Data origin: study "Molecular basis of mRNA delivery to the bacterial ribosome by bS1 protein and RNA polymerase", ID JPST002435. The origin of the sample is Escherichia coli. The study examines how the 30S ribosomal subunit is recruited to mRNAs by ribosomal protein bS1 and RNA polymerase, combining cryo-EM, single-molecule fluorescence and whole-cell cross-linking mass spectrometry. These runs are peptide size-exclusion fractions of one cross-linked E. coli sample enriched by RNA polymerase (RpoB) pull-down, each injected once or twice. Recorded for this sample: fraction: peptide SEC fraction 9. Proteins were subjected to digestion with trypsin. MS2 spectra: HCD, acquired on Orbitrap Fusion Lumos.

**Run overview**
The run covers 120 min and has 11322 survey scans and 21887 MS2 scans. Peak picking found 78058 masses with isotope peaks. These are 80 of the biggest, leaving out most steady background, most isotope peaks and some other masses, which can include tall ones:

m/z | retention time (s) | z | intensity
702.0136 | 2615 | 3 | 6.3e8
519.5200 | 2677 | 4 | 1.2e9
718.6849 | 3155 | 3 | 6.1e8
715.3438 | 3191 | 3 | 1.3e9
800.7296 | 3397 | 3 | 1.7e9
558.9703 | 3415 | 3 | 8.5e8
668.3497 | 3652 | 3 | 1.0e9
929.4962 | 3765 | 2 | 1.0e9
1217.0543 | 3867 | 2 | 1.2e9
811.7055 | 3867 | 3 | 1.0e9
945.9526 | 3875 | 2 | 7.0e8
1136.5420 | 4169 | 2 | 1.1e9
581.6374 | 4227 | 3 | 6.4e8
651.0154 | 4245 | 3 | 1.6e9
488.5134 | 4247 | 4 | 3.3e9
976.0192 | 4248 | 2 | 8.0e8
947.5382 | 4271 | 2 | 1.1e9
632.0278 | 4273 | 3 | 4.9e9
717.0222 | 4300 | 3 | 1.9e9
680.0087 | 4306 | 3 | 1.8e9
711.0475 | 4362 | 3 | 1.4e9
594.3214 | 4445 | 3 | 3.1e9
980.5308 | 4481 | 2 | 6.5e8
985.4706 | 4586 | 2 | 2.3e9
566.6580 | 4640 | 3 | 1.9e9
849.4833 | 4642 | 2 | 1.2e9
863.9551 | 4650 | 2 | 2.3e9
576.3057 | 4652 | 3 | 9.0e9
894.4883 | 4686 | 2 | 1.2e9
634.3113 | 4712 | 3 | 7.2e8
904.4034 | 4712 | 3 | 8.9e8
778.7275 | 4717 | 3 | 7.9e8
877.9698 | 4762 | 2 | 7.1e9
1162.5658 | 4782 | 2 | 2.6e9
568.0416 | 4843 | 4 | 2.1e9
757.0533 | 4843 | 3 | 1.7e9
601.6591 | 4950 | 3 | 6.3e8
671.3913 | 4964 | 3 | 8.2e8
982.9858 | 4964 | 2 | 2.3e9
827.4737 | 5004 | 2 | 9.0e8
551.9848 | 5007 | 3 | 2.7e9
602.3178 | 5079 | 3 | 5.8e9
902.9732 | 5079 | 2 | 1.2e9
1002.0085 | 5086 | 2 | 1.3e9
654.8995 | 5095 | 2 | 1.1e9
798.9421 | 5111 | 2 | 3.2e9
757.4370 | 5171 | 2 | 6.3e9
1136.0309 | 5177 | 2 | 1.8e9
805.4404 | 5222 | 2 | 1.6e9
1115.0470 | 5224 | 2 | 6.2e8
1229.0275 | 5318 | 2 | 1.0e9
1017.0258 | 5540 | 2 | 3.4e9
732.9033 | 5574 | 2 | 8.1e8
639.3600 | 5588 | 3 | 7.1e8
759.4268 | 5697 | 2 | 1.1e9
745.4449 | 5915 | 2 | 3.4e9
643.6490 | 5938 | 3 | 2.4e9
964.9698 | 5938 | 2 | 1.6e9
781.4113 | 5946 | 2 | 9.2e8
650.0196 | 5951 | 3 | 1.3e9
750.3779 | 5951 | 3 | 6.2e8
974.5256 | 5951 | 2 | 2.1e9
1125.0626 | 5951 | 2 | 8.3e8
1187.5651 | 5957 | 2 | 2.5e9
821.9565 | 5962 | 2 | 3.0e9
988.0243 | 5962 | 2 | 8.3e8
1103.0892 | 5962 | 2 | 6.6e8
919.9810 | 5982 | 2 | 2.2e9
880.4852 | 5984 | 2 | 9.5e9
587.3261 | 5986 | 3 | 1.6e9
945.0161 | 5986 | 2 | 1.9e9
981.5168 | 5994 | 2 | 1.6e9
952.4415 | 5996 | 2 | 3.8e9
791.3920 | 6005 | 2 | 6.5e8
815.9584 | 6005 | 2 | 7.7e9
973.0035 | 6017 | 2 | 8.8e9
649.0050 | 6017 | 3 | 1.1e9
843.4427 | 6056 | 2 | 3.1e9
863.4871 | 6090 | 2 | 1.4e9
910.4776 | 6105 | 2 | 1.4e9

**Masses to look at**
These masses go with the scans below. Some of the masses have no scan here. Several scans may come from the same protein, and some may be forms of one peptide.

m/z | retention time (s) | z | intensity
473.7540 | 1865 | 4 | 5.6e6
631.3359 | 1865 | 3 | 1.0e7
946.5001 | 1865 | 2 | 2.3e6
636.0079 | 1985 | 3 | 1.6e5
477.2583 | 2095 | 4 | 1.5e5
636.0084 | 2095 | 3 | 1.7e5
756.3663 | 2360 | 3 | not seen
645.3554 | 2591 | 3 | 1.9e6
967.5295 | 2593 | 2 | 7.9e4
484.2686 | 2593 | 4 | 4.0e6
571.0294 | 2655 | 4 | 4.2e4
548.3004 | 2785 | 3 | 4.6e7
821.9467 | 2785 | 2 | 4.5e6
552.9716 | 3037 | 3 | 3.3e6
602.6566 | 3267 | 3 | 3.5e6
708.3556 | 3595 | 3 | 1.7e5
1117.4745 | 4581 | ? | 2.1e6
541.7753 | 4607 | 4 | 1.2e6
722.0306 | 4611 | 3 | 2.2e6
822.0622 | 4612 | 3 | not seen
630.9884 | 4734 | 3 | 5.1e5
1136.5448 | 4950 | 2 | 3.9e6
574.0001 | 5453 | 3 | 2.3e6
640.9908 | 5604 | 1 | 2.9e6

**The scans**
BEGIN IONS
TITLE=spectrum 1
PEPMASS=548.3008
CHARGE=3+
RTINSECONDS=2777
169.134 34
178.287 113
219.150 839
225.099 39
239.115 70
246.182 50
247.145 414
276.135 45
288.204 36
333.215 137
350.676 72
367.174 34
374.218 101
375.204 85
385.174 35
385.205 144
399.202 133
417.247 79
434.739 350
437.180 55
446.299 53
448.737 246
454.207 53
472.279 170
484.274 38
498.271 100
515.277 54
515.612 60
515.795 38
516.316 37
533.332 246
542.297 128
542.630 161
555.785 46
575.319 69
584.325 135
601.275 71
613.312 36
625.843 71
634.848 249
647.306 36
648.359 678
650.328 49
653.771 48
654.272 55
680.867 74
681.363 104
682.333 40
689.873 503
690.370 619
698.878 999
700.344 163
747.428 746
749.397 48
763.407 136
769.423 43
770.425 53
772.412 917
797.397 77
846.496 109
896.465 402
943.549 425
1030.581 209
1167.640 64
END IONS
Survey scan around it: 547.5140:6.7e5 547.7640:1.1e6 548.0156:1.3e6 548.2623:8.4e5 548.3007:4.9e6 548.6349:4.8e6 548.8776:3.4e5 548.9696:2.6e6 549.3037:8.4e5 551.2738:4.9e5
Shortlist: {"VFQTHSPVVDSISVK": "high"}
Fragment assignments: 219.150 (a2) | 225.099 (int HS) | 239.115 (int TH) | 246.182 (y2) | 247.145 (b2) | 276.135 (int FQ) | 333.215 (y3) | 350.676 (b6++) | 367.174 (int QTH) | 374.218 (y7++) | 375.204 (b3) | 399.202 (b7++) | 446.299 (y4) | 448.737 (b8++) | 454.207 (int QTHS) | 472.279 (y9++) | 498.271 (b9++) | 515.277 (y14+++) | 515.612 (y14+++ 13C) | 515.795 (y10++) | 533.332 (y5) | 542.297 (precursor-H2O+++) | 542.630 (precursor-NH3+++) | 555.785 (b10++) | 575.319 (y11-H2O++) | 584.325 (y11++) | 613.312 (b5) | 625.843 (y12-H2O++) | 634.848 (y12++) | 648.359 (y6) | 682.333 (b6-H2O) | 689.873 (y13-H2O++) | 690.370 (y13-NH3++) | 698.878 (y13++) | 700.344 (b6) | 747.428 (y7) | 763.407 (y14-H2O++) | 772.412 (y14++) | 797.397 (b7) | 846.496 (y8) | 896.465 (b8) | 943.549 (y9) | 1030.581 (y10) | 1167.640 (y11)

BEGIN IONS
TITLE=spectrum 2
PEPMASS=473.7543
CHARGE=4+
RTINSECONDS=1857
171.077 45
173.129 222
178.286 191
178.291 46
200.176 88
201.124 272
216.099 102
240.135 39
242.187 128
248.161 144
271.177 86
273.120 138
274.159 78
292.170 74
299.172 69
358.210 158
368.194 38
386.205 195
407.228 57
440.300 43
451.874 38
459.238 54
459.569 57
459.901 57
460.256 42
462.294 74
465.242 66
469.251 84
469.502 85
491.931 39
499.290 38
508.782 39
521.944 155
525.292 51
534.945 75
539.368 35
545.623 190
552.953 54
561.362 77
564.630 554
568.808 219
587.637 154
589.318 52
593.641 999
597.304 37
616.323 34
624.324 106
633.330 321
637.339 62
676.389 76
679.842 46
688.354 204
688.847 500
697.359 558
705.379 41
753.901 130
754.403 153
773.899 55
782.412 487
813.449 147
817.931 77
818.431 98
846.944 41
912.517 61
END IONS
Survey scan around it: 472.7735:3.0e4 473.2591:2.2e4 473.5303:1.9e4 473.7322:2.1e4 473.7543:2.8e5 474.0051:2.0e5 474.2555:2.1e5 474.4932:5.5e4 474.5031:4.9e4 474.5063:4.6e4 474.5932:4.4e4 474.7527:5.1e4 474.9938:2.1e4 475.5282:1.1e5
Shortlist: {"ISGAGIQESHVHDVTITK": "high"}
Fragment assignments: 173.129 (a2) | 201.124 (b2) | 216.099 (int SGA) | 240.135 (b3-H2O) | 248.161 (y2) | 273.120 (int SGAG) | 299.172 (int GIQ) | 358.210 (a5) | 368.194 (b5-H2O) | 386.205 (b5) | 407.228 (y7++) | 462.294 (y4) | 465.242 (y12+++) | 469.251 (precursor-H2O++++) | 469.502 (precursor-NH3++++) | 499.290 (b6) | 521.944 (y14+++) | 525.292 (y9++) | 545.623 (y15+++) | 561.362 (y5) | 564.630 (y16+++) | 568.808 (y10++) | 593.641 (y17+++) | 624.324 (y11-H2O++) | 633.330 (y11++) | 676.389 (y6) | 688.354 (y12-H2O++) | 688.847 (y12-NH3++) | 697.359 (y12++) | 753.901 (y13++) | 754.403 (y13++ 13C) | 773.899 (y14-NH3++) | 782.412 (y14++) | 813.449 (y7) | 817.931 (y15++) | 818.431 (y15++ 13C) | 912.517 (y8)

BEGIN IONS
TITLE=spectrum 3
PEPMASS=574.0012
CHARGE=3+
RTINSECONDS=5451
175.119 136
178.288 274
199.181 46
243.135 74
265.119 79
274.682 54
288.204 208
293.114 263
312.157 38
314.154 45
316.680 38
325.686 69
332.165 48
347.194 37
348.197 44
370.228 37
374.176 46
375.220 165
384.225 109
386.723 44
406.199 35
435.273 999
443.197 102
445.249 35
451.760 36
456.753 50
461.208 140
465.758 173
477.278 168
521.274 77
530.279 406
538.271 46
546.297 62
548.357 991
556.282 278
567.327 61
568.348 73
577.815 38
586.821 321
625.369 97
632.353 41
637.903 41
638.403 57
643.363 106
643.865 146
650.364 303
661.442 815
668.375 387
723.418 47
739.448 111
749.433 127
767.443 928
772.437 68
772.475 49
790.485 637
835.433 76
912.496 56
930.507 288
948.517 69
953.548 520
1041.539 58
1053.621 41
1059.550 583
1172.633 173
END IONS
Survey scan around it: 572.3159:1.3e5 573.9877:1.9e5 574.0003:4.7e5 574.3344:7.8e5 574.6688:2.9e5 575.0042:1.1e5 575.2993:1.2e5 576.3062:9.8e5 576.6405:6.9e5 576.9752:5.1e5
Shortlist: {"EARPITVYELLFIR": "high"}
Fragment assignments: 175.119 (y1) | 243.135 (int EL) | 265.119 (int YE-CO) | 274.682 (y4++) | 288.204 (y2) | 293.114 (int YE) | 325.686 (b6-H2O++) | 375.220 (b7-H2O++) | 384.225 (b7++) | 406.199 (int YEL) | 435.273 (y3) | 456.753 (b8-H2O++) | 465.758 (b8++) | 477.278 (y7++) | 521.274 (b9-H2O++) | 530.279 (b9++) | 548.357 (y4) | 567.327 (b5) | 577.815 (b10-H2O++) | 586.821 (b10++) | 625.369 (y10-NH3++) | 643.363 (b11++) | 643.865 (b11++ 13C) | 650.364 (b6-H2O) | 661.442 (y5) | 668.375 (b6) | 739.448 (a7) | 749.433 (b7-H2O) | 767.443 (b7) | 772.475 (y6-H2O) | 790.485 (y6) | 912.496 (b8-H2O) | 930.507 (b8) | 953.548 (y7) | 1041.539 (b9-H2O) | 1059.550 (b9) | 1172.633 (b10)
Probable second peptide in the scan: GDALDHLLIFGPPGLGK (3+), giving 568.348 (y6) | 772.437 (y8) | 835.433 (b8) | 948.517 (b9)

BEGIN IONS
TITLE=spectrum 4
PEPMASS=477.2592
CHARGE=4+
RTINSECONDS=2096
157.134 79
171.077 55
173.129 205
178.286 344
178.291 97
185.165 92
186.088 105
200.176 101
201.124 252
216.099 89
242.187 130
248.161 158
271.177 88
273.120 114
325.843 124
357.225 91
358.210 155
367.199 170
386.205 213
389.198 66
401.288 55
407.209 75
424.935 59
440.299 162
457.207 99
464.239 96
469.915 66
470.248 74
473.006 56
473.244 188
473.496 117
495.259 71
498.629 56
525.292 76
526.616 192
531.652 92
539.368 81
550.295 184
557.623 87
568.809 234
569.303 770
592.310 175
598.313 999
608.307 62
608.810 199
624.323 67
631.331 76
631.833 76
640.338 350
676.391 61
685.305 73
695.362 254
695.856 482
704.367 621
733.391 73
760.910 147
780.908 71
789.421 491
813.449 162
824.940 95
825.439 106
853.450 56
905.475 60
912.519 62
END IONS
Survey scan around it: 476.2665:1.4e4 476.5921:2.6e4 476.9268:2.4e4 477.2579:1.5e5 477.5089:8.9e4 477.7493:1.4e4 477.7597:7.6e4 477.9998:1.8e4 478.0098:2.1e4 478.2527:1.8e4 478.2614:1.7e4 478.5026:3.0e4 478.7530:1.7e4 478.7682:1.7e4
Against scan 2, this peptide measures about 14.02 Da heavier. Shared peaks include scan 2's b2, b5, y2, y6, y7, y8, y9++ and y10++. Moved by the same mass, divided by the ion's charge: scan 2's y11++ to 640.338, y12++ to 704.367, y12+++ to 469.915, y13++ to 760.910, y14++ to 789.421.
Shortlist: {"ISGAGIQE[+14.0157]SHVHDVTITK": "fairly high"}
Fragment assignments: 173.129 (a2) | 186.088 (int GAG) | 201.124 (b2) | 216.099 (int SGA) | 248.161 (y2) | 273.120 (int SGAG) | 358.210 (a5) | 386.205 (b5) | 469.915 (y12+++) | 470.248 (y12+++ 13C) | 473.006 (precursor-NH3++++) | 525.292 (y9++) | 526.616 (y14+++) | 550.295 (y15+++) | 568.809 (y10++) | 569.303 (y16+++) | 598.313 (y17+++) | 631.331 (y11-H2O++) | 631.833 (y11-H2O++ 13C) | 640.338 (y11++) | 676.391 (y6) | 695.362 (y12-H2O++) | 695.856 (y12-NH3++) | 704.367 (y12++) | 760.910 (y13++) | 780.908 (y14-NH3++) | 789.421 (y14++) | 813.449 (y7) | 824.940 (y15++) | 825.439 (y15++ 13C) | 853.450 (y16++) | 912.519 (y8)

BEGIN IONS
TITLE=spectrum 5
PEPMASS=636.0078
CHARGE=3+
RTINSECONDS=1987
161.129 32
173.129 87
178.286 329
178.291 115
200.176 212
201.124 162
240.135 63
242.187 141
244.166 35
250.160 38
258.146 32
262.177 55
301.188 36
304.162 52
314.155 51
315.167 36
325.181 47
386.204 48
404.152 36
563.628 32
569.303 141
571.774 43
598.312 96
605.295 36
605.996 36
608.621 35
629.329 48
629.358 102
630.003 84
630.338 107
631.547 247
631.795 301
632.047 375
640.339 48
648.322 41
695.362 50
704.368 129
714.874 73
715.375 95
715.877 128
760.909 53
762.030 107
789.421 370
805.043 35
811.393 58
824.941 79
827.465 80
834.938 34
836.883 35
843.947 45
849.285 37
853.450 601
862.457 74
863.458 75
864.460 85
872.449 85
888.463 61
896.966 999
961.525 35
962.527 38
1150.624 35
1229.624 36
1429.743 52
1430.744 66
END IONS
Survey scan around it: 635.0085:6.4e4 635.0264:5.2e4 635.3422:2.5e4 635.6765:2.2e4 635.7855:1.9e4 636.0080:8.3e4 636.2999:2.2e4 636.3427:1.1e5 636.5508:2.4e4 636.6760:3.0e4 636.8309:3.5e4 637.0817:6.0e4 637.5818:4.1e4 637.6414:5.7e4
Shortlist: unknown

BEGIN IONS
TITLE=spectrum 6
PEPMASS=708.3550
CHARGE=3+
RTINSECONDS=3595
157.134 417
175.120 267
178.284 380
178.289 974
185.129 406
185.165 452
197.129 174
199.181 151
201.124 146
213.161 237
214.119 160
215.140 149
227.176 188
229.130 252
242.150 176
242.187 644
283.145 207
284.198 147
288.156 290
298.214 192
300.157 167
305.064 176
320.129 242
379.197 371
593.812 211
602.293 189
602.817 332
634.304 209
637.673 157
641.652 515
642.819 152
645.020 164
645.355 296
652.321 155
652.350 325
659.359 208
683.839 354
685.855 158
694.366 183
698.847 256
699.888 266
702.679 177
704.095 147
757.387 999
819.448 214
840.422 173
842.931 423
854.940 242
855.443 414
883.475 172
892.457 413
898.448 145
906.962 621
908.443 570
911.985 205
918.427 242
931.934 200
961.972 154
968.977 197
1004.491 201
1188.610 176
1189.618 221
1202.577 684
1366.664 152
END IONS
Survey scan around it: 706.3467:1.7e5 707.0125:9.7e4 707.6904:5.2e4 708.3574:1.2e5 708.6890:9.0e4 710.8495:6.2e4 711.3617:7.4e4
Shortlist: none found

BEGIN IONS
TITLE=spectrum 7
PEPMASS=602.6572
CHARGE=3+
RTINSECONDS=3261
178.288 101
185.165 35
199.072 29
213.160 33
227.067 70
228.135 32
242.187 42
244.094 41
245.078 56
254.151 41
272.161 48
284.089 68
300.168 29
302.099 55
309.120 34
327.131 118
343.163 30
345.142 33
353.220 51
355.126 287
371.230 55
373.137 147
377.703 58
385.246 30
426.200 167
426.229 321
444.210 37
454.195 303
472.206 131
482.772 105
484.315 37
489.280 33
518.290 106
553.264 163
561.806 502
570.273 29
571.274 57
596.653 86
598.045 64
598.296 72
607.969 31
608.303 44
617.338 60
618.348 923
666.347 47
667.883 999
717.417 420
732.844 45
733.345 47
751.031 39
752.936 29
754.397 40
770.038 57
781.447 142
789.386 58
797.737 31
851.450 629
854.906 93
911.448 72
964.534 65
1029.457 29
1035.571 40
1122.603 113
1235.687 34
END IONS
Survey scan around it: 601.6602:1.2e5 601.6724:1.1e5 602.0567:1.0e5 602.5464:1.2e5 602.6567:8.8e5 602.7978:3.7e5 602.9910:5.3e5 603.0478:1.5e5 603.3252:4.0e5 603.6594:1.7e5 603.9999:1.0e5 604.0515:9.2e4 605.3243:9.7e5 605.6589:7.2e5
Shortlist: {"EDGAVVISALPHQVSGAR": "high"}
Fragment assignments: 185.165 (int VI-CO) | 213.160 (int VI) | 227.067 (b2-H2O) | 228.135 (int QV) | 244.094 (int DGA) | 245.078 (b2) | 254.151 (int ISA-H2O) | 272.161 (int ISA) | 284.089 (b3-H2O) | 300.168 (y6-H2O++) | 302.099 (b3) | 343.163 (int DGAV) | 345.142 (a4) | 355.126 (b4-H2O) | 371.230 (int VISA) | 373.137 (b4) | 377.703 (y7++) | 385.246 (int ISAL) | 426.229 (y8++) | 444.210 (a5) | 454.195 (b5-H2O) | 472.206 (b5) | 482.772 (y9++) | 489.280 (y5) | 518.290 (y10++) | 553.264 (b6-H2O) | 561.806 (y11++) | 571.274 (b6) | 596.653 (precursor-H2O+++) | 617.338 (y6) | 618.348 (y12++) | 666.347 (b7-H2O) | 667.883 (y13++) | 717.417 (y14++) | 752.936 (y15++) | 754.397 (y7) | 781.447 (y16++) | 851.450 (y8) | 964.534 (y9) | 1035.571 (y10) | 1122.603 (y11) | 1235.687 (y12)

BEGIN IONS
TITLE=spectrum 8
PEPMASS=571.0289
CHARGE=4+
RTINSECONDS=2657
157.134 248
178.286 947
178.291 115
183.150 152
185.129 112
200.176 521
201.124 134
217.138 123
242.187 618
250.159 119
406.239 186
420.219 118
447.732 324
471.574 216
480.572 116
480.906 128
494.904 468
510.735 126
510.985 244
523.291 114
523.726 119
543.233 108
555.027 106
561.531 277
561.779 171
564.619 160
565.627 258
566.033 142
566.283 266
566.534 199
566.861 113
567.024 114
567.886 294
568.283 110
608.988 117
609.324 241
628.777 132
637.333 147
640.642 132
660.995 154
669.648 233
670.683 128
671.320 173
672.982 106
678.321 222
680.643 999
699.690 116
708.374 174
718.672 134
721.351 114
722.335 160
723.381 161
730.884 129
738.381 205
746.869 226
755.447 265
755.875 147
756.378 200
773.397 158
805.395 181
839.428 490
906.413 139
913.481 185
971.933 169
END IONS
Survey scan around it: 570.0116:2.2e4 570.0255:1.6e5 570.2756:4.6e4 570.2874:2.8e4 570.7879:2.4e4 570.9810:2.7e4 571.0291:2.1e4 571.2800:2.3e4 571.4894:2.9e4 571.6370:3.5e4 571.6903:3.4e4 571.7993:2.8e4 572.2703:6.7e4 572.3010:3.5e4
Shortlist: unidentified

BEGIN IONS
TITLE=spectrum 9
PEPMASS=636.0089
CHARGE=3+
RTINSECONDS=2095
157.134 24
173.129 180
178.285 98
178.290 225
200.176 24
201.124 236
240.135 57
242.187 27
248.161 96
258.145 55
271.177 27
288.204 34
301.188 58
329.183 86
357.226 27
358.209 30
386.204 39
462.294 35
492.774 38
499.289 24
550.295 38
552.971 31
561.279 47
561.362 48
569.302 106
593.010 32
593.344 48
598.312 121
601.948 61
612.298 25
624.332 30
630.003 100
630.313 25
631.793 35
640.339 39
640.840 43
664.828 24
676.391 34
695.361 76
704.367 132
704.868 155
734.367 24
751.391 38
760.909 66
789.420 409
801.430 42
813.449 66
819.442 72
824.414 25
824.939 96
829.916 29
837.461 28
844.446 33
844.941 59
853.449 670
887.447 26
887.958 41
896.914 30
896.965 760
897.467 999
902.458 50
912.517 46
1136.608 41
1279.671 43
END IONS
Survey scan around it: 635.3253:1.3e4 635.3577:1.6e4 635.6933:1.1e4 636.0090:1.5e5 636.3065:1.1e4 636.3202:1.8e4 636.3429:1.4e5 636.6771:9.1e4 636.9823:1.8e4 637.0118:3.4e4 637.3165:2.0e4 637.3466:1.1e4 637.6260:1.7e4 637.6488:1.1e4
Same neutral mass as scan 4, in a different charge state and at about the same time. Shared peaks include scan 4's y12++, y13++, y14++, y15++, y15+++, y16++, y16+++ and y17+++.
Shortlist: {"ISGAGIQE[+14.0157]SHVHDVTITK": "fairly high"}
Fragment assignments: 173.129 (a2) | 201.124 (b2) | 240.135 (b3-H2O) | 248.161 (y2) | 258.145 (b3) | 301.188 (a4) | 329.183 (b4) | 358.209 (a5) | 386.204 (b5) | 462.294 (y4) | 499.289 (b6) | 550.295 (y15+++) | 561.362 (y5) | 569.302 (y16+++) | 598.312 (y17+++) | 630.003 (precursor-H2O+++) | 640.339 (y11++) | 640.840 (y11++ 13C) | 676.391 (y6) | 695.361 (y12-H2O++) | 704.367 (y12++) | 704.868 (y12++ 13C) | 760.909 (y13++) | 789.420 (y14++) | 813.449 (y7) | 824.939 (y15++) | 844.446 (y16-H2O++) | 844.941 (y16-NH3++) | 853.449 (y16++) | 887.958 (y17-H2O++) | 896.965 (y17++) | 897.467 (y17++ 13C) | 912.517 (y8) | 1136.608 (y10) | 1279.671 (y11)

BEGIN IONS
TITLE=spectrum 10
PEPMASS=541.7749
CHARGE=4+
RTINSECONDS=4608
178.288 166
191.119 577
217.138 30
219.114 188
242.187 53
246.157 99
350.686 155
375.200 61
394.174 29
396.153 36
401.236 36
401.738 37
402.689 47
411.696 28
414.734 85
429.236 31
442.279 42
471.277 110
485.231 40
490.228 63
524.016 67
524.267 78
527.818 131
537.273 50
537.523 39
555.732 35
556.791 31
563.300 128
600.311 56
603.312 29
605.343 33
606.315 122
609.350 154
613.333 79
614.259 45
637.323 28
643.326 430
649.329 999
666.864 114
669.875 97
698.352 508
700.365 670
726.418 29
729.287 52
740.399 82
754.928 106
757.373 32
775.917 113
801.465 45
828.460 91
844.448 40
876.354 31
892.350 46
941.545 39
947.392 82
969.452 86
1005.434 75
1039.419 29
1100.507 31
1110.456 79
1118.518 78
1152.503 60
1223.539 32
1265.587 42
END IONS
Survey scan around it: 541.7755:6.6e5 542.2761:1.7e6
Shortlist: {"AFEEHAFDYLLKPIDEAR": "high"}
Fragment assignments: 191.119 (a2) | 219.114 (b2) | 242.187 (int LK) | 246.157 (y2) | 350.686 (y6++) | 375.200 (y3) | 396.153 (int EEH) | 414.734 (y7++) | 471.277 (y8++) | 490.228 (y4) | 524.016 (y17++++) | 524.267 (y17++++ 13C) | 527.818 (y9++) | 537.273 (precursor-H2O++++) | 537.523 (precursor-NH3++++) | 555.732 (b9++) | 563.300 (y14+++) | 603.312 (y5) | 606.315 (y15+++) | 609.350 (y10++) | 614.259 (b5) | 649.329 (y16+++) | 666.864 (y11++) | 698.352 (y17+++) | 700.365 (y6) | 740.399 (y12++) | 775.917 (y13++) | 828.460 (y7) | 844.448 (y14++) | 941.545 (y8) | 947.392 (b8) | 1110.456 (b9) | 1223.539 (b10)

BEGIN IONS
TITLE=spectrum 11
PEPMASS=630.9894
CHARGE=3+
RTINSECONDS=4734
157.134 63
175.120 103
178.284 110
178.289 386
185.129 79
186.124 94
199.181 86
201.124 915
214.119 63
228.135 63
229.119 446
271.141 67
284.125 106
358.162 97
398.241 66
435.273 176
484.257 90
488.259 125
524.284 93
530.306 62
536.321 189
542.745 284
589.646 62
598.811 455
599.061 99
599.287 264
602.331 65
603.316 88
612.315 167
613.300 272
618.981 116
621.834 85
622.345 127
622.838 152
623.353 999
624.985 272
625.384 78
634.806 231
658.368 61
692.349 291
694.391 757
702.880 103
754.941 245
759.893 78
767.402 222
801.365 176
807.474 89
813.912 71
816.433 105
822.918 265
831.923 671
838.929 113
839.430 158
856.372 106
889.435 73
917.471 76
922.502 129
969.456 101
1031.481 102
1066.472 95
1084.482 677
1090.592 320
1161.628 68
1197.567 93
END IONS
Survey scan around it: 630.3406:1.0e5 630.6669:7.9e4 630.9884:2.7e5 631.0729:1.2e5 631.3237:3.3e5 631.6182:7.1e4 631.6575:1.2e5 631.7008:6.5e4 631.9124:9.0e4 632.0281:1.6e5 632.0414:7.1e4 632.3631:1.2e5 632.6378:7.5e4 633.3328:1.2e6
Shortlist: {"DIEEDKAPADLASTFLR": "high"}
Fragment assignments: 157.134 (int LA-CO) | 175.120 (y1) | 185.129 (int LA) | 201.124 (a2) | 229.119 (b2) | 284.125 (int PAD) | 358.162 (b3) | 435.273 (y3) | 536.321 (y4) | 542.745 (b10++) | 599.287 (b11++) | 623.353 (y5) | 624.985 (precursor-H2O+++) | 634.806 (b12++) | 694.391 (y6) | 702.880 (y13++) | 767.402 (y14++) | 801.365 (b7) | 807.474 (y7) | 822.918 (y15-H2O++) | 831.923 (y15++) | 922.502 (y8) | 969.456 (b9) | 1066.472 (b10-H2O) | 1084.482 (b10) | 1090.592 (y10) | 1161.628 (y11) | 1197.567 (b11)

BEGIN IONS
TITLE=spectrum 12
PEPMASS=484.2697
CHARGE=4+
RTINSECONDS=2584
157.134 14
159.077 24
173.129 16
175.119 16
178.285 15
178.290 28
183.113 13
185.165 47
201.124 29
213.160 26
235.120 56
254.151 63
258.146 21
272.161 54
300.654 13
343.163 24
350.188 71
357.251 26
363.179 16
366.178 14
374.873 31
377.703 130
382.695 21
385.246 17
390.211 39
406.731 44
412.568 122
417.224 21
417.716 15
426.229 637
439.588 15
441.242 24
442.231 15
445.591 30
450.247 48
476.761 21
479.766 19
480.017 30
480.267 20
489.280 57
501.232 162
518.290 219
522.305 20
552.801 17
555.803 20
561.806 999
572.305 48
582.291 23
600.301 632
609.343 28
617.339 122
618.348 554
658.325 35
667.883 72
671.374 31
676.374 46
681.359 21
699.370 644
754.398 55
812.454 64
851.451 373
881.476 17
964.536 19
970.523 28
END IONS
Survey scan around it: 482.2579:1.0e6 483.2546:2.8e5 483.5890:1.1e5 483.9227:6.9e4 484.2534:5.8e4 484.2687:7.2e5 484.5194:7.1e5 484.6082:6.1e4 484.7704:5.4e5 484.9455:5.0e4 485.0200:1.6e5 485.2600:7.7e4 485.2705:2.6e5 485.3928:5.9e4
Against scan 7, the neutral mass is about 128.10 Da heavier. Shared peaks include scan 7's y7++, y8, y8++, y9, y10++, y11++, y12++ and y13++. Shifted by that mass: that scan's b4 to 501.232 (b5 here), b5 to 600.301 (b6 here), b6 to 699.370 (b7 here).
Shortlist: {"KEDGAVVISALPHQVSGAR": "high"}
Fragment assignments: 159.077 (int SA) | 173.129 (int IS-CO) | 175.119 (y1) | 183.113 (int IS-H2O) | 185.165 (int VI-CO) | 201.124 (int IS) | 213.160 (int VI) | 235.120 (int PH) | 254.151 (int ISA-H2O) | 258.146 (b2) | 272.161 (int ISA) | 300.654 (b6++) | 343.163 (int DGAV) | 350.188 (b7++) | 363.179 (int PHQ) | 374.873 (y11+++) | 377.703 (y7++) | 385.246 (int ISAL) | 390.211 (y4) | 406.731 (b8++) | 412.568 (y12+++) | 417.224 (y8-H2O++) | 417.716 (y8-NH3++) | 426.229 (y8++) | 441.242 (b9-H2O++) | 445.591 (y13+++) | 450.247 (b9++) | 476.761 (b10-H2O++) | 479.766 (precursor-H2O++++) | 480.017 (precursor-NH3++++) | 480.267 (precursor-NH3++++ 13C) | 489.280 (y5) | 501.232 (b5) | 518.290 (y10++) | 552.801 (y11-H2O++) | 561.806 (y11++) | 572.305 (a6) | 582.291 (b6-H2O) | 600.301 (b6) | 609.343 (y12-H2O++) | 617.339 (y6) | 618.348 (y12++) | 667.883 (y13++) | 671.374 (a7) | 681.359 (b7-H2O) | 699.370 (b7) | 754.398 (y7) | 812.454 (b8) | 851.451 (y8) | 881.476 (b9-H2O) | 964.536 (y9) | 970.523 (b10)

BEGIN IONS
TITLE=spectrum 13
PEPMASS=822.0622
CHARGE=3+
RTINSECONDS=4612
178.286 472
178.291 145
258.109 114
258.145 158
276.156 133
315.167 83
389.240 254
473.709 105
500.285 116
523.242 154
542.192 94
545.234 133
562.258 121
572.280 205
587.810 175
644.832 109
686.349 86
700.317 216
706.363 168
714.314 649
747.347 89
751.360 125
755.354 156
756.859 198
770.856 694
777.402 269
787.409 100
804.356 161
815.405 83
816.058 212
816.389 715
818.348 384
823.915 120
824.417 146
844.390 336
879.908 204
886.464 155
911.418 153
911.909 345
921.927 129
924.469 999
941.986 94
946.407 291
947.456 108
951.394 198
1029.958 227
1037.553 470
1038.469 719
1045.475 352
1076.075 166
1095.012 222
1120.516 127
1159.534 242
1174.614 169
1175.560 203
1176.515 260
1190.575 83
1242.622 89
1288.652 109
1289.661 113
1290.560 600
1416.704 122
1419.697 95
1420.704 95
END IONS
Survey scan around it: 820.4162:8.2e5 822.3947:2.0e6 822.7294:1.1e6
Shortlist: {"SNRVDMDQVMNHLFATTDLEK": "high"}
Fragment assignments: 258.145 (y2-H2O) | 276.156 (y2) | 389.240 (y3) | 473.709 (b8++) | 523.242 (b9++) | 572.280 (b5) | 587.810 (y10++) | 644.832 (y11++) | 706.363 (y6) | 714.314 (b12++) | 770.856 (b13++) | 777.402 (y7) | 815.405 (y14-NH3++) | 816.058 (precursor-H2O+++) | 816.389 (precursor-NH3+++) | 818.348 (b7) | 823.915 (y14++) | 824.417 (y14++ 13C) | 844.390 (b14++) | 879.908 (b15++) | 921.927 (b16-NH3++) | 924.469 (y8) | 946.407 (b8) | 1029.958 (b18-NH3++) | 1037.553 (y9) | 1038.469 (b18++) | 1045.475 (b9) | 1095.012 (b19++) | 1159.534 (b20++) | 1174.614 (y10) | 1176.515 (b10) | 1288.652 (y11) | 1289.661 (y11 13C) | 1290.560 (b11) | 1419.697 (y12) | 1420.704 (y12 13C)

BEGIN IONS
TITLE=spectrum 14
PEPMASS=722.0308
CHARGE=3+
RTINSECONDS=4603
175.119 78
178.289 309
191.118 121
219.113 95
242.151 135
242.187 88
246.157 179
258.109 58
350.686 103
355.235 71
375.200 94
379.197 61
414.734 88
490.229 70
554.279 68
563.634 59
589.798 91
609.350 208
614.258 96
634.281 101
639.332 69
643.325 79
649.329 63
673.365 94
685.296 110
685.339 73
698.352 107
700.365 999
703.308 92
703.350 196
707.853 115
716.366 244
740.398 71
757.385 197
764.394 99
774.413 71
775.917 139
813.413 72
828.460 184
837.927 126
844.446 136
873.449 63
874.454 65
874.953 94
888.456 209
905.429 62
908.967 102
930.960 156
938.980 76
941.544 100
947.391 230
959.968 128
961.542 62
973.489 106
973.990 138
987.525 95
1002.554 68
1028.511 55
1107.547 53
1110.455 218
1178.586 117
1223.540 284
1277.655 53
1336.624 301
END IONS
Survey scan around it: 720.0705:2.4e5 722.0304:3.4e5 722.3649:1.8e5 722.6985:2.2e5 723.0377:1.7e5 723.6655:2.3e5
The same neutral mass as scan 10, at another charge and at about the same time. Shared peaks include that scan's y7++, y8, y10++, y12++, y13++, y14++, y16+++ and y17+++.
Shortlist: {"AFEEHAFDYLLKPIDEAR": "high"}
Fragment assignments: 175.119 (y1) | 191.118 (a2) | 219.113 (b2) | 242.187 (int LK) | 246.157 (y2) | 350.686 (y6++) | 375.200 (y3) | 414.734 (y7++) | 490.229 (y4) | 609.350 (y10++) | 614.258 (b5) | 649.329 (y16+++) | 685.296 (b6) | 698.352 (y17+++) | 700.365 (y6) | 740.398 (y12++) | 775.917 (y13++) | 828.460 (y7) | 837.927 (b14++) | 844.446 (y14++) | 908.967 (y15++) | 941.544 (y8) | 947.391 (b8) | 959.968 (b16++) | 973.489 (y16++) | 973.990 (y16++ 13C) | 1110.455 (b9) | 1223.540 (b10) | 1336.624 (b11)

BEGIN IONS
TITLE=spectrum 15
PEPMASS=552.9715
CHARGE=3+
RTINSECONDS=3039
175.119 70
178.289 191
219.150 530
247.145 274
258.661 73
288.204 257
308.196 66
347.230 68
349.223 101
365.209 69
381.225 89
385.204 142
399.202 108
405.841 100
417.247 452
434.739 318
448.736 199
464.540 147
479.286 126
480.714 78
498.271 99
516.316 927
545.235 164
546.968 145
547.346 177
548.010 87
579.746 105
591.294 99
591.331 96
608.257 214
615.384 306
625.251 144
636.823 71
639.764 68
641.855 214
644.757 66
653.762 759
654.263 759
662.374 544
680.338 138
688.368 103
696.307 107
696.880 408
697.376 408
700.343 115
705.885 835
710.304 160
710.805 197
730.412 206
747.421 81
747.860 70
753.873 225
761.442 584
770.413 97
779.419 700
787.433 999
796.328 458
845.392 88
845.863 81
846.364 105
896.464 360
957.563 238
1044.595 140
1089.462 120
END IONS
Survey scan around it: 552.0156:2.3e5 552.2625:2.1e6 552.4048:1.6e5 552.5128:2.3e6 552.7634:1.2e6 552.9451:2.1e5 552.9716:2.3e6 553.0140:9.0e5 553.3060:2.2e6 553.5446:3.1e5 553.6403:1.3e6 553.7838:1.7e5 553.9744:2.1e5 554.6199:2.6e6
Shortlist: unidentified

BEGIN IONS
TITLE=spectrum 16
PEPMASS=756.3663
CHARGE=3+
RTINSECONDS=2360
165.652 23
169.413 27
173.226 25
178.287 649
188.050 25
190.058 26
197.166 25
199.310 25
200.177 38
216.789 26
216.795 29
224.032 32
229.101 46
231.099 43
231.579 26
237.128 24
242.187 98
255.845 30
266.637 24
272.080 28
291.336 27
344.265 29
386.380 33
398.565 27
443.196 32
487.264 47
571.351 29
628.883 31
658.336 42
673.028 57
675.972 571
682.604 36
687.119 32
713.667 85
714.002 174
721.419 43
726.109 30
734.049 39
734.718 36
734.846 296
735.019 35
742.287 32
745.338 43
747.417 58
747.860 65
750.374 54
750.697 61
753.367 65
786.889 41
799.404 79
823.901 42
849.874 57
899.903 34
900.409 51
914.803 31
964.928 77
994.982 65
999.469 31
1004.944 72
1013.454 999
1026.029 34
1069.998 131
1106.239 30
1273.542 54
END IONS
Shortlist: {"KLPMVDDLRDESDHENPTR": "fairly high"}
Fragment assignments: 242.187 (b2) | 443.196 (int PMVD) | 487.264 (y4) | 675.972 (y17+++) | 713.667 (y18+++) | 714.002 (y18+++ 13C) | 734.846 (y12++) | 750.697 (precursor-NH3+++) | 753.367 (y6) | 799.404 (b7) | 849.874 (y14++) | 964.928 (y16++) | 1004.944 (y17-NH3++) | 1013.454 (y17++) | 1069.998 (y18++)

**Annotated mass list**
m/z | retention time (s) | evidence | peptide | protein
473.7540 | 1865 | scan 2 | ISGAGIQESHVHDVTITK | guaB
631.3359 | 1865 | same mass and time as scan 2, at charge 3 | ISGAGIQESHVHDVTITK | guaB
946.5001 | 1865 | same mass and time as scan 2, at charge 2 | ISGAGIQESHVHDVTITK | guaB
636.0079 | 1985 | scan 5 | no label | -
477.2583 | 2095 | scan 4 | ISGAGIQE[+14.0157]SHVHDVTITK | guaB
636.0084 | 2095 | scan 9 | ISGAGIQE[+14.0157]SHVHDVTITK | guaB
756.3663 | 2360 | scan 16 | KLPMVDDLRDESDHENPTR | parC
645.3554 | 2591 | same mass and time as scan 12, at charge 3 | KEDGAVVISALPHQVSGAR | parC
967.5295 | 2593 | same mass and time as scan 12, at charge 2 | KEDGAVVISALPHQVSGAR | parC
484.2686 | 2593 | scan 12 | KEDGAVVISALPHQVSGAR | parC
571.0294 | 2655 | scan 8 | no label | -
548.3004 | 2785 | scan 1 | VFQTHSPVVDSISVK | rplS
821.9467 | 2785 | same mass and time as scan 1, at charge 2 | VFQTHSPVVDSISVK | rplS
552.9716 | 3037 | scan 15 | no label | -
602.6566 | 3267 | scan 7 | EDGAVVISALPHQVSGAR | parC
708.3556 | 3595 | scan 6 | no label | -
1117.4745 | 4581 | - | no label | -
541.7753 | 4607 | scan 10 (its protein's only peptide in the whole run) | AFEEHAFDYLLKPIDEAR | btsR (rests on one peptide)
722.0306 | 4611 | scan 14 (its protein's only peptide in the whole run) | AFEEHAFDYLLKPIDEAR | btsR (rests on one peptide)
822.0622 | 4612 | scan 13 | SNRVDMDQVMNHLFATTDLEK | parC
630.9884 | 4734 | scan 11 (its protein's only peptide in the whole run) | DIEEDKAPADLASTFLR | rodZ (rests on one peptide)
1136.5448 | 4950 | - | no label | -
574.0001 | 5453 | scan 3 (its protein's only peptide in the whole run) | EARPITVYELLFIR | truB (rests on one peptide)
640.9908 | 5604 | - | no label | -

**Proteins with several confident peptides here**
- Scans 7, 12, 13 and 16: 4 peptides of DNA topoisomerase 4 subunit A (parC, P0AFI3). These scans cover residues 247-265, 278-296 and 303-323 of its 752 residues.